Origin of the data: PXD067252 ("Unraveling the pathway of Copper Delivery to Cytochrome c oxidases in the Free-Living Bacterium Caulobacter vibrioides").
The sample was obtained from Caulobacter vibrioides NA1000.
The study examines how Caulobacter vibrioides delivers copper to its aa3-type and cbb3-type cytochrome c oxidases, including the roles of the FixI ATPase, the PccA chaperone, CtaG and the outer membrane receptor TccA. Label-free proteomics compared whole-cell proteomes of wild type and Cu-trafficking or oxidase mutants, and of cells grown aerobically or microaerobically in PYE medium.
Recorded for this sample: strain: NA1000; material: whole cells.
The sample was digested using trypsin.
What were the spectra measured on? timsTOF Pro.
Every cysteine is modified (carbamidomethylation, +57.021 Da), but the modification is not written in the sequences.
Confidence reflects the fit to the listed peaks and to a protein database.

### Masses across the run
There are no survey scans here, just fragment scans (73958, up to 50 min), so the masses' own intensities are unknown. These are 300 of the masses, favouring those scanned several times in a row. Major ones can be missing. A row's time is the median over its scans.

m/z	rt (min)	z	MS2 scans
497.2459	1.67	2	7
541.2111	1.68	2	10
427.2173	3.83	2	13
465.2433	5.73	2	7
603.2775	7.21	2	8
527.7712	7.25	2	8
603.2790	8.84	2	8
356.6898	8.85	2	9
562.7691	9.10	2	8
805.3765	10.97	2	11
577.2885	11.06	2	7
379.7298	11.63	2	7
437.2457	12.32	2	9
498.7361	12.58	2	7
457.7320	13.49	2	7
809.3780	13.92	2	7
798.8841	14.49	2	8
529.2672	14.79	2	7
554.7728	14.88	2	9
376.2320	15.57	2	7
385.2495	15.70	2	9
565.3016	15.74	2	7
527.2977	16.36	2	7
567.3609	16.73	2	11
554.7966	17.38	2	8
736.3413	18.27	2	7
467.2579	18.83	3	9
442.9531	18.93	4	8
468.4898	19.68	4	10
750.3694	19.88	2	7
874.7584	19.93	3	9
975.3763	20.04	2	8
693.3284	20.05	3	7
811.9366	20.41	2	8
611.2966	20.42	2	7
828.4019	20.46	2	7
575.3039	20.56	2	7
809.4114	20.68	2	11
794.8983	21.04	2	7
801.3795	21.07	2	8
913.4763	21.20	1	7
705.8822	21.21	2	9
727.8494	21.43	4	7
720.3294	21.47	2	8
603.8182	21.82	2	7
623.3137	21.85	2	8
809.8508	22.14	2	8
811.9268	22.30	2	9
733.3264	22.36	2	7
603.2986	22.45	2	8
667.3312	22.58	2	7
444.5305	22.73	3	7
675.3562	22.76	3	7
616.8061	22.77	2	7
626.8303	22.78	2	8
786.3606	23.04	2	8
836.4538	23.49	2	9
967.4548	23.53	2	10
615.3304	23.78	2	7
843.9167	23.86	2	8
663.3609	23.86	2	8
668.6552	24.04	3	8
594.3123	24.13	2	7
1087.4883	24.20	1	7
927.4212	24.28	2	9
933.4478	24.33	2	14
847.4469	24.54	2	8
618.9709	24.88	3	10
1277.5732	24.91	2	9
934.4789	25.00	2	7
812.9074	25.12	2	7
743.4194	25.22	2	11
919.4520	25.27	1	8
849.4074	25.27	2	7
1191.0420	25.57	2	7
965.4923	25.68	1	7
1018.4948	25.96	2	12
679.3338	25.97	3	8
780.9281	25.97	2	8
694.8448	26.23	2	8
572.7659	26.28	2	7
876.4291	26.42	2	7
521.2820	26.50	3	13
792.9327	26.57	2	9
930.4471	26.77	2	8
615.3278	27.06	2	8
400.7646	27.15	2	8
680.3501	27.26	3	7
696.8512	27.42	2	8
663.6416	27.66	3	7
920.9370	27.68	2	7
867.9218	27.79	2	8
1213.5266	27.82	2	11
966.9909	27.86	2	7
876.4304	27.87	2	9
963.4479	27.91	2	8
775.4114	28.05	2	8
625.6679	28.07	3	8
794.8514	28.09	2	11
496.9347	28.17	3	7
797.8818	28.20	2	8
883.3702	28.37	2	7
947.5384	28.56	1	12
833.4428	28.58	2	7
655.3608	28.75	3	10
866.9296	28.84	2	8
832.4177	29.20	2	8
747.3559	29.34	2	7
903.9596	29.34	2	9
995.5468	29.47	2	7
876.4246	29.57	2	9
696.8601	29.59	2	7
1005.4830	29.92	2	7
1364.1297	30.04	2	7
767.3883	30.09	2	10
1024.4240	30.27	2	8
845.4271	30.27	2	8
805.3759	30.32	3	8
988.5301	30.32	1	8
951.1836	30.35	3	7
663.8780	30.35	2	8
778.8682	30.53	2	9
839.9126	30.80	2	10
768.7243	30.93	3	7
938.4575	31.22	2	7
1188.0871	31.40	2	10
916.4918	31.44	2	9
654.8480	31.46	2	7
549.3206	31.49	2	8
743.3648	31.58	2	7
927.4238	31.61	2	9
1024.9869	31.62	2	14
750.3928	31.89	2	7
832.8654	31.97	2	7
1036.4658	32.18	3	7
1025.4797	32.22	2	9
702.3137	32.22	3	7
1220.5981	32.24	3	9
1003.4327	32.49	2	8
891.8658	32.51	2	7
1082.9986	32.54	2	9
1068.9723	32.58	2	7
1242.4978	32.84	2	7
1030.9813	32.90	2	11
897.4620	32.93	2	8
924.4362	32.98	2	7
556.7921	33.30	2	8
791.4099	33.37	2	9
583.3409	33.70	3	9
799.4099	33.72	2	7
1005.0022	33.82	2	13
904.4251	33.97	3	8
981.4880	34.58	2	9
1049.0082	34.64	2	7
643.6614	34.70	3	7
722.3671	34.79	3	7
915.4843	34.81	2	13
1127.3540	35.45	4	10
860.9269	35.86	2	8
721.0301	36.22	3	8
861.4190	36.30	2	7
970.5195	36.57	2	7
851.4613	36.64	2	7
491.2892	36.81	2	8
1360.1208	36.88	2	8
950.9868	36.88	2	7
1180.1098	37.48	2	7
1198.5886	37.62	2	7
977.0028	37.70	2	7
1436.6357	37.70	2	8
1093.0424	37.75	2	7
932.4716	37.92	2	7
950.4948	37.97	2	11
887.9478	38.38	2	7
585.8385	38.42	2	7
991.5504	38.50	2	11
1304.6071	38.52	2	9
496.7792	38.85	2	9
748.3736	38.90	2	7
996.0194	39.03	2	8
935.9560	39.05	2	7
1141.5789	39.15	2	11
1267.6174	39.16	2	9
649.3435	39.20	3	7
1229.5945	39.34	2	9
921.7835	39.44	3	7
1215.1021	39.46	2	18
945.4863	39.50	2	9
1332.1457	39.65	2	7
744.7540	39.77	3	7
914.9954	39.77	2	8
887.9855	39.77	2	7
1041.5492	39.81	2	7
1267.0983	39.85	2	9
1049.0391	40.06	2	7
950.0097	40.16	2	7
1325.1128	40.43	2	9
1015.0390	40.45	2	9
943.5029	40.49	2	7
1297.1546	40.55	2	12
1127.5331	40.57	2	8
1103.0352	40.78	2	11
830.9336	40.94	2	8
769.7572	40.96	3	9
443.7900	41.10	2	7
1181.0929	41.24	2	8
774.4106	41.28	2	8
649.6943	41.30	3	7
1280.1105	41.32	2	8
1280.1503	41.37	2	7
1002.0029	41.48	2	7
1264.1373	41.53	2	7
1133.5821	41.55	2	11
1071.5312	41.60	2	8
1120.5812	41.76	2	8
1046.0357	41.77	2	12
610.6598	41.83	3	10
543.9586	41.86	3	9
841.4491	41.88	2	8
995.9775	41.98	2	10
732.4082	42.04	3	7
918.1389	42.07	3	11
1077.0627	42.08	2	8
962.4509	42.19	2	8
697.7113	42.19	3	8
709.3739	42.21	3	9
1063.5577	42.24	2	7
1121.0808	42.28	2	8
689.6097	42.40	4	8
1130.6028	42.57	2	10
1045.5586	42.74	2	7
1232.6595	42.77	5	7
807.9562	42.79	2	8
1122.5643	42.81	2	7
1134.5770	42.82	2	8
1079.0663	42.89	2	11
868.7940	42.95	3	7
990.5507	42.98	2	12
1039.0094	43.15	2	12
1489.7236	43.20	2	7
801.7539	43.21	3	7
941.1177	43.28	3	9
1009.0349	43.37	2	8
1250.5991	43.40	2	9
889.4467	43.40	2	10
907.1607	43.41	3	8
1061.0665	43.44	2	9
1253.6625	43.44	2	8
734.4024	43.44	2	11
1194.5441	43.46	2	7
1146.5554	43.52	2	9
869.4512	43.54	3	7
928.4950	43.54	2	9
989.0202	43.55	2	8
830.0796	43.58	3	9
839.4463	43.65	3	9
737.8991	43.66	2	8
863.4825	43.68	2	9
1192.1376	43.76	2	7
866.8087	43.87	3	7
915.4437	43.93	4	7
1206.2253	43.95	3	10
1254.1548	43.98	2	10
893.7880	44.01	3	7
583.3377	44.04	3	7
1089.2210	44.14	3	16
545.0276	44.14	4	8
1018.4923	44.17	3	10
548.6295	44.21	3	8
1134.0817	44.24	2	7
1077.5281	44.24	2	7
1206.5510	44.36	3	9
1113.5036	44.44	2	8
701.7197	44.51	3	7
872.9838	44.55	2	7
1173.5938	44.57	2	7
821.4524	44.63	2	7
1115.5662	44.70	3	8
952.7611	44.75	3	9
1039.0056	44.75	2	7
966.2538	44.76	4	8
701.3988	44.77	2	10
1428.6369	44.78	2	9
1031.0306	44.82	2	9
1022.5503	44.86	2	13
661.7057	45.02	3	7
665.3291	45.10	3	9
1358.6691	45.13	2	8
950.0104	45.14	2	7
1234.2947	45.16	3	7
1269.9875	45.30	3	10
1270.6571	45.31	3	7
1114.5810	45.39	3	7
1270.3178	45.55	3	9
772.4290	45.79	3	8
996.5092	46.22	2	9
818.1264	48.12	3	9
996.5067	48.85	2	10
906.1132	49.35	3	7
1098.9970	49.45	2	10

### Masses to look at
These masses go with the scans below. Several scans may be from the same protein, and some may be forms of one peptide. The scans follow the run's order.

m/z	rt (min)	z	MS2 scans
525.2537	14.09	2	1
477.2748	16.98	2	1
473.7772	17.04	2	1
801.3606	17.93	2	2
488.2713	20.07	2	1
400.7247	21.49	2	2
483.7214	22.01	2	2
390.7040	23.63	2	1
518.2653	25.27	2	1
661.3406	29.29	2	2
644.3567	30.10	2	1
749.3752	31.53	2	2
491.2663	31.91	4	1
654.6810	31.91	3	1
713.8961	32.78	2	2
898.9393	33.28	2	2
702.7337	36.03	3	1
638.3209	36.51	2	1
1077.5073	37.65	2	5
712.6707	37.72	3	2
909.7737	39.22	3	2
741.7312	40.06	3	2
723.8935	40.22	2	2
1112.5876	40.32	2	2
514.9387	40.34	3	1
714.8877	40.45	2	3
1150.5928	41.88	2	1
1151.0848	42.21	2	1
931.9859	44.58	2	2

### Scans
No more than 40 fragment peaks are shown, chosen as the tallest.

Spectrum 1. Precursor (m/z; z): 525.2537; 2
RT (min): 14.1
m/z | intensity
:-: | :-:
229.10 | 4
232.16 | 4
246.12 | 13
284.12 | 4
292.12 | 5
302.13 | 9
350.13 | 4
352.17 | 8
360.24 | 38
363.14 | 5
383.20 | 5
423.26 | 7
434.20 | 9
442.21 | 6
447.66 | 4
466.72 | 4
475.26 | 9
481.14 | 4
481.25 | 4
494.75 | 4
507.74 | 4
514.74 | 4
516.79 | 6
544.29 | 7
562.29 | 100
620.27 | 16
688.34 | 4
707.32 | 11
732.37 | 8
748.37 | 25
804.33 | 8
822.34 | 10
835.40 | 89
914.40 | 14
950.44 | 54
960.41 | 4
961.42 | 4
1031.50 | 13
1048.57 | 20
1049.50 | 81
Ion assignments:
302.13,b3
360.24,y3
466.72,y8-H2O 2+
475.26,y4
544.29,y5-H2O
562.29,y5
748.37,y6
835.40,y7
950.44,y8
1049.50,prec
Best candidate: VDSWSDGRK - 0.99
Source protein: Penicillin-binding protein (CCNA_02190, A0A0H3CA22)

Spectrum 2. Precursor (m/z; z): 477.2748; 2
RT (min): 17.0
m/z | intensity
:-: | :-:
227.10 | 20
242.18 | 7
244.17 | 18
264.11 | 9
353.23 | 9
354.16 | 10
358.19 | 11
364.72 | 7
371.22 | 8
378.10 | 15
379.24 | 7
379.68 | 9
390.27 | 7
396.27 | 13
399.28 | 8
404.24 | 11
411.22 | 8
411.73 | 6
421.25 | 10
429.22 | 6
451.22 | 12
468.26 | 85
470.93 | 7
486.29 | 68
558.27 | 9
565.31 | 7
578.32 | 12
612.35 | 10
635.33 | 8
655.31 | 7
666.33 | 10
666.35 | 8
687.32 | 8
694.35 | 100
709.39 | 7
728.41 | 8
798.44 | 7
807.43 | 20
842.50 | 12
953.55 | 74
Ion assignments:
353.23,b3
371.22,y3-H2O
451.22,b4-NH3
468.26,b4
486.29,y4
565.31,b5
666.35,a6
694.35,b6
807.43,b7
953.55,prec
Best candidate: RPVDPELK - 0.99
Source protein: ATP-dependent DNA helicase (CCNA_00694, A0A0H3C6D8)

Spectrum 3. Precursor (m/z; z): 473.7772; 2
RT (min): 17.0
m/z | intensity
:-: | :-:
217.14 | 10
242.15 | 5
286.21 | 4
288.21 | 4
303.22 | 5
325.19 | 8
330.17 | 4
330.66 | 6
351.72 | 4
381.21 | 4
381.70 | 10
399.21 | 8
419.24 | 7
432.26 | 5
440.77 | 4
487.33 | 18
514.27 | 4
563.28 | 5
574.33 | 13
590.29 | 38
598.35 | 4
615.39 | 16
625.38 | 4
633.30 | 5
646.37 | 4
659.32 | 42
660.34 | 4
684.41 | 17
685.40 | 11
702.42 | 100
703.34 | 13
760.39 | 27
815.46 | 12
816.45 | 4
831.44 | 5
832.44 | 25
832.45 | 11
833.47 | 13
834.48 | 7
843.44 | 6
Ion assignments:
217.14,a2
303.22,y2
351.72,y6 2+
487.33,y4
615.39,y5
684.41,y6-H2O
685.40,y6-NH3
702.42,y6
815.46,y7-H2O
816.45,y7-NH3
833.47,y7
Best candidate: LMSQALRK - 0.99
Source protein: Protein RecA (recA, B8H3I7)

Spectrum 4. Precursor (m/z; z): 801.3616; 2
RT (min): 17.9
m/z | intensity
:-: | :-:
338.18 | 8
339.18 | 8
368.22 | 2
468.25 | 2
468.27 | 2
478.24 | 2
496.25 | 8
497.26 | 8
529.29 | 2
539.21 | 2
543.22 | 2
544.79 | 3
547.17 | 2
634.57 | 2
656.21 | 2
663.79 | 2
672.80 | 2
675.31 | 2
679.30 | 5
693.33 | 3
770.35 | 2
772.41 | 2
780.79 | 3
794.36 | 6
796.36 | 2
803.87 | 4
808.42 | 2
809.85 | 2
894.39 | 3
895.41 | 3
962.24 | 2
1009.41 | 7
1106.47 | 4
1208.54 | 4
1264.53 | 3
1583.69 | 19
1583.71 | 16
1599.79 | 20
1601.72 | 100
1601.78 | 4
Ion assignments:
338.18,y2
468.25,a5
478.24,b5-H2O
496.25,b5
663.79,y12-H2O 2+
672.80,y12 2+
679.30,y5
894.39,y8
1009.41,y9
1106.47,y10
1264.53,b13
Best candidate: VGTHTPN(+0.98)GGTPEDYR - 0.90
Source protein: CRP-family transcription regulator (CCNA_01478, A0A0H3C6P7)

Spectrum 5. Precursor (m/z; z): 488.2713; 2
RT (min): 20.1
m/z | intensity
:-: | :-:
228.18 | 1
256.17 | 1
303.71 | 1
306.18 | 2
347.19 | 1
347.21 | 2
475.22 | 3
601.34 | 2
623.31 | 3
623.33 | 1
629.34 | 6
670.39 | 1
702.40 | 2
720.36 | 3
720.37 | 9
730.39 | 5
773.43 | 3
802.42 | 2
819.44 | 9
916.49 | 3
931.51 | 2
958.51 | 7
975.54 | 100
Ion assignments:
228.18,a2
347.21,y3
475.22,int. PFET
623.31,y5
629.34,b5
702.40,a6
720.37,y6
730.39,b6
802.42,y7-NH3
819.44,y7
975.54,prec
Best candidate: RVPFETAR - 0.99
Source protein: Phosphoglucomutase (CCNA_00083, A0A0H3C2P3)

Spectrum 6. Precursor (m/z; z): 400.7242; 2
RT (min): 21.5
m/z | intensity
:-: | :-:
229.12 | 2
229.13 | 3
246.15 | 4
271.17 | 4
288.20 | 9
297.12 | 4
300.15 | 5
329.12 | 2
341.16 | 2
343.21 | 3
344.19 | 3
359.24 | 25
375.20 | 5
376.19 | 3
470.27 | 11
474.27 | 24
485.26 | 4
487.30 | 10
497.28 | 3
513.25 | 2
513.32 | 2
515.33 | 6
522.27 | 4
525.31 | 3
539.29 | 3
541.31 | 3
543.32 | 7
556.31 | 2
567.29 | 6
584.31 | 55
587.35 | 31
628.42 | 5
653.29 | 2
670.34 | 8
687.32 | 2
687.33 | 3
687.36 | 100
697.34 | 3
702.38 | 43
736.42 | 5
Ion assignments:
271.17,y2-NH3
288.20,y2
344.19,y6 2+
359.24,y3
470.27,y4-NH3
487.30,y4
513.25,b5
539.29,y5-NH3
556.31,y5
670.34,y6-NH3
687.36,y6
Best candidate: LMS(-18.01)QALR - 0.90
Source protein: Protein RecA (recA, B8H3I7)

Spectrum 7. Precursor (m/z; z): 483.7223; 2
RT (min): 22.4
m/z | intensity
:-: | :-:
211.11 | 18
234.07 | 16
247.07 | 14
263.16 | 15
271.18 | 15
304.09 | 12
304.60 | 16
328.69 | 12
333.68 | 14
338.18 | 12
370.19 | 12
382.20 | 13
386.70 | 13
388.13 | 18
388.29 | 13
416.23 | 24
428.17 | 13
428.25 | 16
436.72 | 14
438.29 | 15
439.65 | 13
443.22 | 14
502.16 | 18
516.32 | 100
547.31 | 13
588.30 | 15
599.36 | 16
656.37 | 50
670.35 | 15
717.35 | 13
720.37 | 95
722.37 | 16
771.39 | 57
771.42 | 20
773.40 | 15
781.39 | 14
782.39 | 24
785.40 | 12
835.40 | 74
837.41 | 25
Ion assignments:
247.07,b2
271.18,y2-NH3
304.09,b3
516.32,y4
720.37,y6
835.40,y7
Best candidate: MDGM(+15.99)EVLR - 0.98
Source protein: Two-component response regulator chvI (chvI, A0A0H3C437)

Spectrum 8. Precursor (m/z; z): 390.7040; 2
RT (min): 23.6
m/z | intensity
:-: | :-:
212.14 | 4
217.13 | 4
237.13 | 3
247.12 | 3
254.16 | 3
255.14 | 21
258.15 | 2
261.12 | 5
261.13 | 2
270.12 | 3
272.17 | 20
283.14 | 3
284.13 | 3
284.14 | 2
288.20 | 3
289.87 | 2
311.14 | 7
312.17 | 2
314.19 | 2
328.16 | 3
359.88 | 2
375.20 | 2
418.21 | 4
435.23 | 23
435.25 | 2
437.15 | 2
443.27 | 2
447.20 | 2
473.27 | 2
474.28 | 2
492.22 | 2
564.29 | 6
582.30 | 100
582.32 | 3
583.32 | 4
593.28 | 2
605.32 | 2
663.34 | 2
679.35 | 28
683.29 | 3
Ion assignments: -
Best candidate: unidentified

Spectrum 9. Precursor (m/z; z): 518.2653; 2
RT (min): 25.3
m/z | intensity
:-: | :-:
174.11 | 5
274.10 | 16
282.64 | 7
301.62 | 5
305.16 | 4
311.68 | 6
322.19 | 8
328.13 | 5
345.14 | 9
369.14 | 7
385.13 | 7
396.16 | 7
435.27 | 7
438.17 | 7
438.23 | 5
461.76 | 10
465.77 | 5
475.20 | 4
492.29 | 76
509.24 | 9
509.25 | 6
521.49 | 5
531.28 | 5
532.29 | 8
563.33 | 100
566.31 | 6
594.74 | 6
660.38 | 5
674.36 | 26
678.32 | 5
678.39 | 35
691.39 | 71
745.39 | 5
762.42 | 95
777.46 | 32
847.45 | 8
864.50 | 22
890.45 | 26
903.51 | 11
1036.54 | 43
Ion assignments:
274.10,b3
305.16,y2-NH3
322.19,y2
345.14,b4
435.27,y3
492.29,y4
509.25,prec-H2O 2+
563.33,y5
674.36,y6-NH3
691.39,y6
745.39,y7-NH3
762.42,y7
Best candidate: SGEAQAGIFR - 0.99
Source protein: Ribosomal RNA large subunit methyltransferase J (rlmJ, A0A0H3C6L3)

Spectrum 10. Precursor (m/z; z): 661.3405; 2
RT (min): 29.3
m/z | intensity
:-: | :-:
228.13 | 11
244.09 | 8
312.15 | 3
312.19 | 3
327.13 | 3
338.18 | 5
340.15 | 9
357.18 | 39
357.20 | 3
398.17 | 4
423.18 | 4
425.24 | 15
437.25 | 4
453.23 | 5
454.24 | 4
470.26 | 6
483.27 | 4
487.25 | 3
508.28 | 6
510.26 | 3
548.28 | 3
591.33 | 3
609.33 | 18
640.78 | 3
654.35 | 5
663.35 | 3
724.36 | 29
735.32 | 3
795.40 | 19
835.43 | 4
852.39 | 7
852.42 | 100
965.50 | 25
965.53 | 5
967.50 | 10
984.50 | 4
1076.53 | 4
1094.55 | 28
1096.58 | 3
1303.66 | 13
Ion assignments:
228.13,b2
244.09,int. NE
338.18,y2
340.15,b3-NH3
357.18,b3
437.25,y3
453.23,b4-NH3
470.26,b4
508.28,y4
510.26,b5-NH3
591.33,y5-H2O
609.33,y5
724.36,y6
795.40,y7
852.42,y8
965.50,y9
984.50,b10
1076.53,y10-H2O
1094.55,y10
Best candidate: LNELGADTAVYR - 0.99
Source protein: Anthranilate synthase component II/para-aminobenzoate synthase glutamine amidotransferase component II (CCNA_01974, A0A0H3C7W3)

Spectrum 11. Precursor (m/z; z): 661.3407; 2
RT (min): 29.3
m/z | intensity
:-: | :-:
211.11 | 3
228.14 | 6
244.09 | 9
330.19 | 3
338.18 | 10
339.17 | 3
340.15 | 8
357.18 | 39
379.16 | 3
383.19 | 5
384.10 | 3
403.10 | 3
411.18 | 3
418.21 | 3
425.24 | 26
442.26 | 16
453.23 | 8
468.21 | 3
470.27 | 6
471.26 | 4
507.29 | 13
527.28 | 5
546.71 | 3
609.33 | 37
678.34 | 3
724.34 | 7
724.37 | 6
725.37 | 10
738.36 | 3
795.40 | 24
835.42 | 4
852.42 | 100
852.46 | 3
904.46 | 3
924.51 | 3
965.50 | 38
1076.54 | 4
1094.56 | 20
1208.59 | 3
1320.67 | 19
Same precursor as scan 10 and at about the same time. The peaks in common include scan 10's b4, y2, y5, y6, y7, y8, y9 and y10.
Ion assignments:
211.11,b2-NH3
228.14,b2
244.09,int. NE
338.18,y2
339.17,b3-H2O
340.15,b3-NH3
357.18,b3
453.23,b4-NH3
470.27,b4
527.28,b5
609.33,y5
724.37,y6
795.40,y7
852.42,y8
965.50,y9
1076.54,y10-H2O
1094.56,y10
1208.59,y11
Best candidate: LNELGADTAVYR - 0.99
Source protein: Anthranilate synthase component II/para-aminobenzoate synthase glutamine amidotransferase component II (CCNA_01974, A0A0H3C7W3)

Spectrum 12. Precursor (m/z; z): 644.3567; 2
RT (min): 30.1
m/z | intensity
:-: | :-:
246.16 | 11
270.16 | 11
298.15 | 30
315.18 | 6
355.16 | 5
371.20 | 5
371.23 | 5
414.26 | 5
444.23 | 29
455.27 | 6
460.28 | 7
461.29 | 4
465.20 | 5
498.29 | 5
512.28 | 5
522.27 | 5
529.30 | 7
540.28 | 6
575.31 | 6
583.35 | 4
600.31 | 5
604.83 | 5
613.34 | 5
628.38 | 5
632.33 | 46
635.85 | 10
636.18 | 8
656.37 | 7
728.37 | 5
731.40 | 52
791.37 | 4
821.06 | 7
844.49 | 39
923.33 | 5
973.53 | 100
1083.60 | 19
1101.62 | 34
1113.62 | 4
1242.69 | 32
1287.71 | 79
Ion assignments:
246.16,y2
298.15,b2-NH3
315.18,b2
444.23,b3
460.28,y4
540.28,b4-NH3
575.31,y5
628.38,a5
632.33,y6
635.85,prec-NH3 2+
656.37,b5
731.40,y7
844.49,y8
973.53,y9
1083.60,y10-H2O
1101.62,y10
1287.71,prec
Best candidate: WKEIVGDTLAR - 0.99
Source protein: Conserved hypothetical cytosolic protein (CCNA_00380, A0A0H3C5R2)

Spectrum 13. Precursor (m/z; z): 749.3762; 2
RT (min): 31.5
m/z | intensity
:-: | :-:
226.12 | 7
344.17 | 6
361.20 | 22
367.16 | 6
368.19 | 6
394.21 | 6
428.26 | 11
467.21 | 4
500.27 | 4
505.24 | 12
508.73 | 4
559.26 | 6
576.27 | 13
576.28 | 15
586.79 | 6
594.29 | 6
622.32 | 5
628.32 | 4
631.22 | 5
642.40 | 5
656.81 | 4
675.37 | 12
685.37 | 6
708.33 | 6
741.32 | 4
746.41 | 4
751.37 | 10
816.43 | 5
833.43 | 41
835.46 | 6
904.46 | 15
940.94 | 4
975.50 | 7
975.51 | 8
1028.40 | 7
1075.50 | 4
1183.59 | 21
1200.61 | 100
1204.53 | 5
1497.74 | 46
Ion assignments:
226.12,int. PQ
344.17,y2-NH3
361.20,y2
394.21,int. PAPQ
505.24,b5-H2O
576.28,b6-H2O
594.29,b6
675.37,y5
833.43,y7
904.46,y8
975.51,y9
1183.59,y11-NH3
1200.61,y11
1497.74,prec
Best candidate: EPAPQAASANSLWR - 0.90
Source protein: Flagellar L-ring protein (flgH, P22606)

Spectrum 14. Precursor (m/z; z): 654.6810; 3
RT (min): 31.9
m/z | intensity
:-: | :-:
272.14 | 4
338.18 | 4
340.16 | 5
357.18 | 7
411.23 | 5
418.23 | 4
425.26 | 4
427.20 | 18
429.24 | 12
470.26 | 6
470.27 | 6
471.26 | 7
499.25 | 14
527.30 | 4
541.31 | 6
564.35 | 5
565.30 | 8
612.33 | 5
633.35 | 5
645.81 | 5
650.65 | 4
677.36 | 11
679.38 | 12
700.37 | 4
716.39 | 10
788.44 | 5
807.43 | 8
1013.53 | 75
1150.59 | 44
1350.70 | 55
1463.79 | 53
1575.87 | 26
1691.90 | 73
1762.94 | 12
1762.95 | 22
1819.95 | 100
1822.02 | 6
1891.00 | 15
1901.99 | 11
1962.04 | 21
Ion assignments:
338.18,int. SIH
357.18,int. GADL
425.26,y3
429.24,int. DLIS
471.26,a6
499.25,b6
612.33,b7
716.39,y6
1013.53,y9
1150.59,y10
1350.70,y12
1463.79,y13
1691.90,y15
1762.94,y16
1819.95,y17
1891.00,y18
1962.04,prec
Best candidate: AAGADLISIHPEAGPHLHR - 0.50; AAGADIISIHPEAGPHLHR - 0.50
Mass alone cannot separate the I and L versions.
Source protein: Ribulose-phosphate 3-epimerase (rpe, A0A0H3C4H5)

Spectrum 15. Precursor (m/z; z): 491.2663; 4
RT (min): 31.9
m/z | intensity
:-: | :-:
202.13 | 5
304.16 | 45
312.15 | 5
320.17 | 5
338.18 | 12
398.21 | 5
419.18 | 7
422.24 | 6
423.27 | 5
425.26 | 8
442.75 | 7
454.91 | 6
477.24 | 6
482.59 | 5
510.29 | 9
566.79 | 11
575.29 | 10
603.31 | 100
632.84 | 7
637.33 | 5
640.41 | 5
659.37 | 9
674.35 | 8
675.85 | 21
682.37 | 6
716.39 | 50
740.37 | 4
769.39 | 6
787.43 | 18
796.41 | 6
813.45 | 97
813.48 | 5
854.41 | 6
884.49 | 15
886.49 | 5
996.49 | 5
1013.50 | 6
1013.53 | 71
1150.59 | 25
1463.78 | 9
Ion assignments:
320.17,int. SIH-H2O
338.18,int. SIH
425.26,y3
477.24,int. IHPE
566.79,y10-H2O 2+
659.37,y5
675.85,y12 2+
716.39,y6
769.39,b16 2+
787.43,y7
996.49,y9-NH3
1013.53,y9
1150.59,y10
1463.78,y13
Best candidate: AAGADLISIHPEAGPHLHR - 0.45; AAGADIISIHPEAGPHLHR - 0.45
Mass alone cannot separate the I and L versions.
Source protein: Ribulose-phosphate 3-epimerase (rpe, A0A0H3C4H5)

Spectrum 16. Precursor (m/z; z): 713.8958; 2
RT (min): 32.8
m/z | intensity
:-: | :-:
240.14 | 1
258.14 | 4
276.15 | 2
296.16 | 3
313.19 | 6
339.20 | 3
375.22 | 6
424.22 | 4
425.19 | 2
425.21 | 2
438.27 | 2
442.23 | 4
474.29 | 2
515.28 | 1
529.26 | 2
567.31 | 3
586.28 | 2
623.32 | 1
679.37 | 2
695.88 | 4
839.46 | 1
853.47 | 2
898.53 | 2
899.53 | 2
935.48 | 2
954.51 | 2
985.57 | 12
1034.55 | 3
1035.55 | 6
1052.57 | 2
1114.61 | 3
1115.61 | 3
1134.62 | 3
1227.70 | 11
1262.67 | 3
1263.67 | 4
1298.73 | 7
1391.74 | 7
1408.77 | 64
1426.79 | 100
Ion assignments: -
Best candidate: none found

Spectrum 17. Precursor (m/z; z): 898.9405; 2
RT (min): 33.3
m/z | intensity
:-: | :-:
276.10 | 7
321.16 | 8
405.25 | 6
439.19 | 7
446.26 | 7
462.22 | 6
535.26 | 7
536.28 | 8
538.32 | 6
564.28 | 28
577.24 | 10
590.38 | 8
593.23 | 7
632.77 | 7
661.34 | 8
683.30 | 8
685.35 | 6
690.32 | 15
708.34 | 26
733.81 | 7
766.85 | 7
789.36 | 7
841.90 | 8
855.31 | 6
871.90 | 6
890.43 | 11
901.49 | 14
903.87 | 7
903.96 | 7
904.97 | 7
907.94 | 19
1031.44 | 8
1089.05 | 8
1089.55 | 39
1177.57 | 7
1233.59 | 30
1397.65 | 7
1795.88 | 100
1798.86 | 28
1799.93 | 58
Ion assignments:
446.26,y4
564.28,b5
661.34,y7
690.32,b7-H2O
708.34,b7
890.43,prec-NH3 2+
1089.55,y11
1233.59,y13
Best candidate: IGVMYGSPETTTGGN(+0.98)ALK - 0.40; another sequence or form - 0.60
Source protein: Protein RecA (recA, B8H3I7), if the peptide is right

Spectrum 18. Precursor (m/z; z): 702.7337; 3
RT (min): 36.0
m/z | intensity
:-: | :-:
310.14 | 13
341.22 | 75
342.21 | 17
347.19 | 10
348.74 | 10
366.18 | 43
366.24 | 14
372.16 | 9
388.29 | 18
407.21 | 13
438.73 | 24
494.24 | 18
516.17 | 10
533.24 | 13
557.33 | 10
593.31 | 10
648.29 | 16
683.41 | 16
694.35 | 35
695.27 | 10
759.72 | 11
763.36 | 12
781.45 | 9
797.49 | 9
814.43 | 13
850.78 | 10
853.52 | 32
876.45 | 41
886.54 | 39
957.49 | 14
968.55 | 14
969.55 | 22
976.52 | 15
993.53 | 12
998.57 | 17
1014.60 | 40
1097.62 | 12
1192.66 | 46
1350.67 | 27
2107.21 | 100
Ion assignments:
341.22,int. IAGV
366.18,b3
388.29,y3
438.73,b9-H2O 2+
494.24,b5
557.33,y10 2+
593.31,b6
694.35,b7
876.45,b9-H2O
886.54,y8
993.53,b10
1014.60,y9
Best candidate: DHIAGVTLSVVQN(+0.98)GQVVLKK - 0.70; DHIAGVTLSVVQNGQ(+0.98)VVLKK - 0.15; another sequence or form - 0.15
The site of the modification is ambiguous.
Source protein: Penicillin-binding protein (CCNA_02190, A0A0H3CA22)

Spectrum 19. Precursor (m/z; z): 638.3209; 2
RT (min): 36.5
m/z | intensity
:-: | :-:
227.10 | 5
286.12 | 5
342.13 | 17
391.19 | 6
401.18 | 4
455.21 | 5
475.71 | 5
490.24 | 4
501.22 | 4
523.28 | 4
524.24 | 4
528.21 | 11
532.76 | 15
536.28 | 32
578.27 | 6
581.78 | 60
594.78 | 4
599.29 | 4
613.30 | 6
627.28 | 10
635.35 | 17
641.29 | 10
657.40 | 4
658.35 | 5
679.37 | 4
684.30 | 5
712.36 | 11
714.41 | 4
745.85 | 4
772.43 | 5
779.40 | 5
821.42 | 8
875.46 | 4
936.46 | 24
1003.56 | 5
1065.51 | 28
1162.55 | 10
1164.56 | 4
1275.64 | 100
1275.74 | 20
Ion assignments:
342.13,int. PED
401.18,int. DWV
455.21,b4
528.21,int. PEDW
536.28,y5
581.78,y10 2+
627.28,int. PEDWV
635.35,y6
641.29,b5
684.30,int. PEDWVG
936.46,y8
1065.51,y9
1162.55,y10
1275.64,prec
Best candidate: LPEDWVGGQFK - 0.99
Source protein: ATP-dependent DNA helicase (CCNA_00694, A0A0H3C6D8)

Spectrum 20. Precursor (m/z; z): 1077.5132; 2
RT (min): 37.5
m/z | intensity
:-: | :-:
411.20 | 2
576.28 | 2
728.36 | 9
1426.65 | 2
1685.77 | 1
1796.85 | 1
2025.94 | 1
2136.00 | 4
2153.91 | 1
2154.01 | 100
Ion assignments:
411.20,b6-H2O
576.28,b7
728.36,y6
1426.65,b15
1796.85,y16
2025.94,y19
2154.01,prec
Best candidate: AGGTAAFVDAEHALDPSYAYK - 0.60; another sequence or form - 0.40
Source protein: Protein RecA (recA, B8H3I7), if the peptide is right

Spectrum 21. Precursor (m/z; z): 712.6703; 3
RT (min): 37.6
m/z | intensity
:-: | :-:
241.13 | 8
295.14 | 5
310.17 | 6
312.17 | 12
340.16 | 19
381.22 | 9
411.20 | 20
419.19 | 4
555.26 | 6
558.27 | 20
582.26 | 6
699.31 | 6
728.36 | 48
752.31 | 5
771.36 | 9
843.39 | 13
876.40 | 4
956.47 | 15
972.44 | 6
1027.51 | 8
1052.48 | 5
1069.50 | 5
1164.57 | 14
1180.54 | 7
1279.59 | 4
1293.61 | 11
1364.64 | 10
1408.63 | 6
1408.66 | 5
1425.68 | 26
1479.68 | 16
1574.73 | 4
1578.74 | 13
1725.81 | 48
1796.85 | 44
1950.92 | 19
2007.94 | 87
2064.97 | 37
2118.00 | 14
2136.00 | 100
Ion assignments:
310.17,y2
312.17,a5
340.16,b5
381.22,y3
411.20,b6
419.19,int. PSYA
555.26,b12 2+
558.27,b7
728.36,y6
843.39,b10
956.47,y8
972.44,b11
1027.51,y9
1164.57,y10
1180.54,b13
1293.61,b14
1364.64,y12
1408.66,b15
1479.68,y13
1574.73,b17-H2O
1578.74,y14
1725.81,y15
1796.85,y16
1950.92,y18
2007.94,y19
2064.97,y20
2136.00,prec
Best candidate: AGGT(-18.01)AAFVDAEHALDPSYAYK - 0.80; another sequence or form - 0.20
Source protein: Protein RecA (recA, B8H3I7), if the peptide is right

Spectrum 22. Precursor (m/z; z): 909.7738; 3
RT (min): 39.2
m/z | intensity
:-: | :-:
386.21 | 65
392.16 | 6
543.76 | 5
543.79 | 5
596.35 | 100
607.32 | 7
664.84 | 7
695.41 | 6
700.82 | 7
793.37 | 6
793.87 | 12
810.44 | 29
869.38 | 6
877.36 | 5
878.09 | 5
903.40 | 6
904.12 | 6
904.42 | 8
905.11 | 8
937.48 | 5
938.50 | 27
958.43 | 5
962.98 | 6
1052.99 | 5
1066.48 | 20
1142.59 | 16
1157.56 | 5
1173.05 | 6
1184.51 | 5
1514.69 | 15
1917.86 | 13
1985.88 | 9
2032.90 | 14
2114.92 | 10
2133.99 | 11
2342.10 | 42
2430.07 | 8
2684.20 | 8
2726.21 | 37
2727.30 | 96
Ion assignments:
386.21,y4
543.76,b10 2+
596.35,y6
607.32,y12 2+
695.41,y7
700.82,b13 2+
793.37,b15 2+
810.44,y8
938.50,y9
962.98,y19 2+
1066.48,b20 2+
1142.59,y11
1157.56,b11
1514.69,b14
1917.86,b18
2032.90,b19
2114.92,b20-NH3
2342.10,b22
2727.30,prec
Best candidate: SPMYRPAPDAAGWNAGFQDVPLPGGR - 0.90
Source protein: Penicillin-binding protein (CCNA_02190, A0A0H3CA22)

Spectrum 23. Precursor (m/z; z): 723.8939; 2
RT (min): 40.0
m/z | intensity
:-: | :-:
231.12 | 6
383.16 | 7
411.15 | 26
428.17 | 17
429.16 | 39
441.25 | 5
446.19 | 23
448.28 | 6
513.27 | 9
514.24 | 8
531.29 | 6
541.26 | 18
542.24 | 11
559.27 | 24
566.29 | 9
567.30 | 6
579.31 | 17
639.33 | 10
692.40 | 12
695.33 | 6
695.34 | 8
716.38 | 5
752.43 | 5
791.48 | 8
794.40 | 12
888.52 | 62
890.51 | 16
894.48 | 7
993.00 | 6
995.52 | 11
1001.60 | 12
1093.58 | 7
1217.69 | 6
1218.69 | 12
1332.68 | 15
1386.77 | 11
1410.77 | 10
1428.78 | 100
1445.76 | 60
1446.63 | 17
Ion assignments:
428.17,b4-H2O
429.16,b4-NH3
446.19,b4
448.28,y4
541.26,b5-H2O
542.24,b5-NH3
559.27,b5
579.31,y5
692.40,y6
791.48,y7
888.52,y8
1001.60,y9
1217.69,y11
Best candidate: QTSEIPVIMLTSK - 0.99
Source protein: Two-component response regulator chvI (chvI, A0A0H3C437)

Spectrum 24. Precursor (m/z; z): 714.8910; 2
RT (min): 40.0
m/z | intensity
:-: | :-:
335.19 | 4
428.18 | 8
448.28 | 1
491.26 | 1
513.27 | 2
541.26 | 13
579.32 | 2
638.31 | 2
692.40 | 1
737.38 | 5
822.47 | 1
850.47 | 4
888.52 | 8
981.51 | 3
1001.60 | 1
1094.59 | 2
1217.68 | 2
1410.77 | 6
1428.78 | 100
Against scan 23, the neutral mass is about 18.01 Da lighter. Recurring here: that scan's y4, y5, y6, y8, y9 and y11. Moved by the same mass: scan 23's b4 to 428.18, b5 to 541.26.
Ion assignments:
335.19,y3
428.18,b4
448.28,y4
513.27,a5
541.26,b5
579.32,y5
638.31,b6
692.40,y6
737.38,b7
822.47,a8
850.47,b8
888.52,y8
981.51,b9
1001.60,y9
1094.59,b10
1217.68,y11
1428.78,prec
Best candidate: QT(-18.01)SEIPVIMLTSK - 0.85; another sequence or form - 0.15
Source protein: Two-component response regulator chvI (chvI, A0A0H3C437)

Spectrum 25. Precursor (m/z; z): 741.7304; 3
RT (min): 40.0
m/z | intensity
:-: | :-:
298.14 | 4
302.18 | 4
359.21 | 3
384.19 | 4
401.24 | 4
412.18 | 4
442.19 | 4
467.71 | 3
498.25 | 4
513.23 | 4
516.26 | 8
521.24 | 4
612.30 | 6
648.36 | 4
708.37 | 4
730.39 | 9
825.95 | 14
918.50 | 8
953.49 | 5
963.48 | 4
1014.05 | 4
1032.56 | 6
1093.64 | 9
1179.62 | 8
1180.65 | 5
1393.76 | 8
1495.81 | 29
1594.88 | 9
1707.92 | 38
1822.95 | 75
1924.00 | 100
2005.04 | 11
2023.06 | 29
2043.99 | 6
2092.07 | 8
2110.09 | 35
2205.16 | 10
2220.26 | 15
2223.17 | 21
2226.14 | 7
Ion assignments:
401.24,b4
498.25,b5-H2O
516.26,b5
612.30,b7-H2O
825.95,y16 2+
918.50,y9
953.49,y19-H2O 2+
1032.56,y10
1179.62,y11
1393.76,y13
1707.92,y17
1822.95,y18
1924.00,y19
2005.04,y20-H2O
2023.06,y20
2092.07,y21-H2O
2110.09,y21
2223.17,prec
Best candidate: LSVTDGGVTTLFNGTGRPGVFK - 0.90
Source protein: Penicillin-binding protein (CCNA_02190, A0A0H3CA22)

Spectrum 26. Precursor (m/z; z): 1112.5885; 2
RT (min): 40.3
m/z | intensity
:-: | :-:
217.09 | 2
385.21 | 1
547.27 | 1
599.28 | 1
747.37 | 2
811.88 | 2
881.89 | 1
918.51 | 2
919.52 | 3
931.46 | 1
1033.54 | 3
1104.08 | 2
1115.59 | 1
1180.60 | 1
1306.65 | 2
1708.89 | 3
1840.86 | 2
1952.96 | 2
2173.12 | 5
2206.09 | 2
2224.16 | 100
Against scan 25, this peptide measures about 0.99 Da heavier. Shared peaks include that scan's y9. Moved by the same mass: that scan's y10 to 1033.54, y11 to 1180.60, y17 to 1708.89.
Ion assignments:
918.51,y9
931.46,b10
1033.54,y10
1180.60,y11
1306.65,b13
1708.89,y17
2224.16,prec
Best candidate: LSVTDGGVTTLFN(+0.98)GTGRPGVFK - 0.60; another sequence or form - 0.40
Source protein: Penicillin-binding protein (CCNA_02190, A0A0H3CA22), if the peptide is right

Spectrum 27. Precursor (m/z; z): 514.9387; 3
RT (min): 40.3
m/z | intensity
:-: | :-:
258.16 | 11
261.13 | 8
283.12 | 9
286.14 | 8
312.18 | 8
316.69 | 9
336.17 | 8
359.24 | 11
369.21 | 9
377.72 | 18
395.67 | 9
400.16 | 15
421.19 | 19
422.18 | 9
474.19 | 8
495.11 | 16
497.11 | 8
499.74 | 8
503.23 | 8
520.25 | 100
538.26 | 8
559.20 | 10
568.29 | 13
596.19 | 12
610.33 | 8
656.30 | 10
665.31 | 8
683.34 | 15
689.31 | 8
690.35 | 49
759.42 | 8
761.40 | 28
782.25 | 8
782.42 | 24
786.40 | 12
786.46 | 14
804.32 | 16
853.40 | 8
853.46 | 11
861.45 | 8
Ion assignments:
286.14,int. GLD
421.19,y3
503.23,y4-NH3
520.25,y4
683.34,b6
690.35,y6
761.40,y7
782.42,b7
853.46,b8
Best candidate: FIHGLDVAGIVMDR - 0.80; another sequence or form - 0.20
Source protein: Large ribosomal subunit protein bL20 (rplT, B8H308), if the peptide is right

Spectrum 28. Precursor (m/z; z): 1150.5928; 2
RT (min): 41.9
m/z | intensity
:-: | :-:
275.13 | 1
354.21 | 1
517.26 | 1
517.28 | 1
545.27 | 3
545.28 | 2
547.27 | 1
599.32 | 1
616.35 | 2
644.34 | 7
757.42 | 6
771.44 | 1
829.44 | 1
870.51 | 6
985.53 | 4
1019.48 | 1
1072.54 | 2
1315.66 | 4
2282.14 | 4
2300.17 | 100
Ion assignments:
517.28,a6
545.27,b6
644.34,b7
757.42,b8
870.51,b9
985.53,b10
1072.54,y20 2+
1315.66,y12
2300.17,prec
Best candidate: VGPGAYVLIDPSAETLNGEELR - 0.90
Source protein: Uncharacterized protein (CCNA_00728, A0A0H3C6F9)

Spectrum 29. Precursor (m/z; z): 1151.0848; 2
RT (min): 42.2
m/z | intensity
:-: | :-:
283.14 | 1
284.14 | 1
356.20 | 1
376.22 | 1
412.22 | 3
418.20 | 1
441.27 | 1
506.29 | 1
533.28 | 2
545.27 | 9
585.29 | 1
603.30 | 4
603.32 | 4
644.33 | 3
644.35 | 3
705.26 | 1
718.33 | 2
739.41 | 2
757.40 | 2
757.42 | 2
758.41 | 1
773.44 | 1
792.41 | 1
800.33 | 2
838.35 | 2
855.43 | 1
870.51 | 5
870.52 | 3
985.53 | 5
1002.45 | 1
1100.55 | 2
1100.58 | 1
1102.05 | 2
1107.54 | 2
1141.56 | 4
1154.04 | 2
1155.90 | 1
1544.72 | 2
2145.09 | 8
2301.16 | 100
Relative to scan 28, this peptide measures about 0.98 Da heavier. The peaks in common include scan 28's b6, b7, b8, b9 and b10.
Ion assignments:
376.22,int. YVL
441.27,int. VLID
545.27,b6
585.29,y5-H2O
603.32,y5
644.35,b7
718.33,y6
739.41,b8-H2O
757.42,b8
870.51,b9
985.53,b10
1544.72,y14
2145.09,y20
2301.16,prec
Best candidate: VGPGAYVLIDPSAETLN(+0.98)GEELR - 0.90
Source protein: Uncharacterized protein (CCNA_00728, A0A0H3C6F9)

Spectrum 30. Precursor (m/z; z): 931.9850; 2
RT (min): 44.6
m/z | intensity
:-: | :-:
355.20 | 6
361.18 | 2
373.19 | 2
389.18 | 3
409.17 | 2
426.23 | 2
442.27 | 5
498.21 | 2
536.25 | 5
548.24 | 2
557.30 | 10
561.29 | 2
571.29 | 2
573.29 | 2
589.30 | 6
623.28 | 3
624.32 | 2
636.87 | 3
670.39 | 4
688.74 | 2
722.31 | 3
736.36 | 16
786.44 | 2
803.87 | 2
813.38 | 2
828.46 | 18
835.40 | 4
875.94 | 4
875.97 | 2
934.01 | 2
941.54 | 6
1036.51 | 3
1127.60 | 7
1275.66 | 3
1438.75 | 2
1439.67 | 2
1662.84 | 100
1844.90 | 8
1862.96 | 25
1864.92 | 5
Ion assignments:
355.20,b4
426.23,b5
442.27,y4
536.25,int. PGAYF
557.30,y5
589.30,b6
736.36,b7
828.46,y8
941.54,y9
1127.60,y11
1662.84,y16
1862.96,prec
Best candidate: LSPGAYFGEISAIDGLPR - 0.99
Source protein: CRP-family transcription regulator (CCNA_01478, A0A0H3C6P7)

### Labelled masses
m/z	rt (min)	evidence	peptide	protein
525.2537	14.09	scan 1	VDSWSDGRK	Penicillin-binding protein (A0A0H3CA22)
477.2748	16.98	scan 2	RPVDPELK	ATP-dependent DNA helicase (A0A0H3C6D8)
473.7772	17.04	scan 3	LMSQALRK	recA
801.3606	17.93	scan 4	VGTHTPN(+0.98)GGTPEDYR	CRP-family transcription regulator (A0A0H3C6P7)
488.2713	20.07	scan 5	RVPFETAR	Phosphoglucomutase (A0A0H3C2P3)
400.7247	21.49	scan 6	LMS(-18.01)QALR	recA
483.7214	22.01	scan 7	MDGM(+15.99)EVLR	chvI
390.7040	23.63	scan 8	unlabelled	-
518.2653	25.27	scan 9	SGEAQAGIFR	rlmJ
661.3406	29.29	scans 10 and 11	LNELGADTAVYR	Anthranilate synthase component II/para-aminobenzoate synthase glutamine amidotransferase component II (A0A0H3C7W3)
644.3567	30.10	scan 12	WKEIVGDTLAR	Conserved hypothetical cytosolic protein (A0A0H3C5R2)
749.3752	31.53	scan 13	EPAPQAASANSLWR	flgH
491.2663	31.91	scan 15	AAGADLISIHPEAGPHLHR (I or L uncertain)	rpe
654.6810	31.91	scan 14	AAGADLISIHPEAGPHLHR (I or L uncertain)	rpe
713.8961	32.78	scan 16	unlabelled	-
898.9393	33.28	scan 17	IGVMYGSPETTTGGN(+0.98)ALK (only a guess)	recA, if the peptide is right
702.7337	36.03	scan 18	DHIAGVTLSVVQN(+0.98)GQVVLKK (site uncertain)	Penicillin-binding protein (A0A0H3CA22)
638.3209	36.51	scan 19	LPEDWVGGQFK	ATP-dependent DNA helicase (A0A0H3C6D8)
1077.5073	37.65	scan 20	AGGTAAFVDAEHALDPSYAYK (uncertain)	recA, if the peptide is right
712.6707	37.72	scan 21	AGGT(-18.01)AAFVDAEHALDPSYAYK (uncertain)	recA, if the peptide is right
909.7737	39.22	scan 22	SPMYRPAPDAAGWNAGFQDVPLPGGR	Penicillin-binding protein (A0A0H3CA22)
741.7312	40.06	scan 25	LSVTDGGVTTLFNGTGRPGVFK	Penicillin-binding protein (A0A0H3CA22)
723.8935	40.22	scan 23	QTSEIPVIMLTSK	chvI
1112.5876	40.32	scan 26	LSVTDGGVTTLFN(+0.98)GTGRPGVFK (uncertain)	Penicillin-binding protein (A0A0H3CA22), if the peptide is right
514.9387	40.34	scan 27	FIHGLDVAGIVMDR (uncertain)	rplT, if the peptide is right
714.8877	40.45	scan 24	QT(-18.01)SEIPVIMLTSK	chvI
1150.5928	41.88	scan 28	VGPGAYVLIDPSAETLNGEELR	Uncharacterized protein (A0A0H3C6F9)
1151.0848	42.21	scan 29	VGPGAYVLIDPSAETLN(+0.98)GEELR	Uncharacterized protein (A0A0H3C6F9)
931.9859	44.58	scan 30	LSPGAYFGEISAIDGLPR	CRP-family transcription regulator (A0A0H3C6P7)

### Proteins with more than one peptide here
- Scans 1, 18, 22 and 25: 4 peptides of Penicillin-binding protein (CCNA_02190, A0A0H3CA22). These scans cover residues 114-133, 378-403, 509-530 and 677-685 of its 712 residues. Scan 26 may belong here too.
- Scans 2 and 19: 2 peptides of ATP-dependent DNA helicase (CCNA_00694, A0A0H3C6D8). These scans cover residues 403-413 and 654-661 of its 855 residues.
- Scans 3 and 6: 2 peptides of Protein RecA (recA, B8H3I7). These scans cover residues 181-188 of its 356 residues. Scans 17, 20 and 21 may belong here too.
- Scans 4 and 30: 2 peptides of CRP-family transcription regulator (CCNA_01478, A0A0H3C6P7). These scans cover residues 11-25 and 91-108 of its 248 residues.
- Scans 7, 23 and 24: 2 peptides of Two-component response regulator chvI (chvI, A0A0H3C437). These scans cover residues 58-65 and 69-81 of its 235 residues.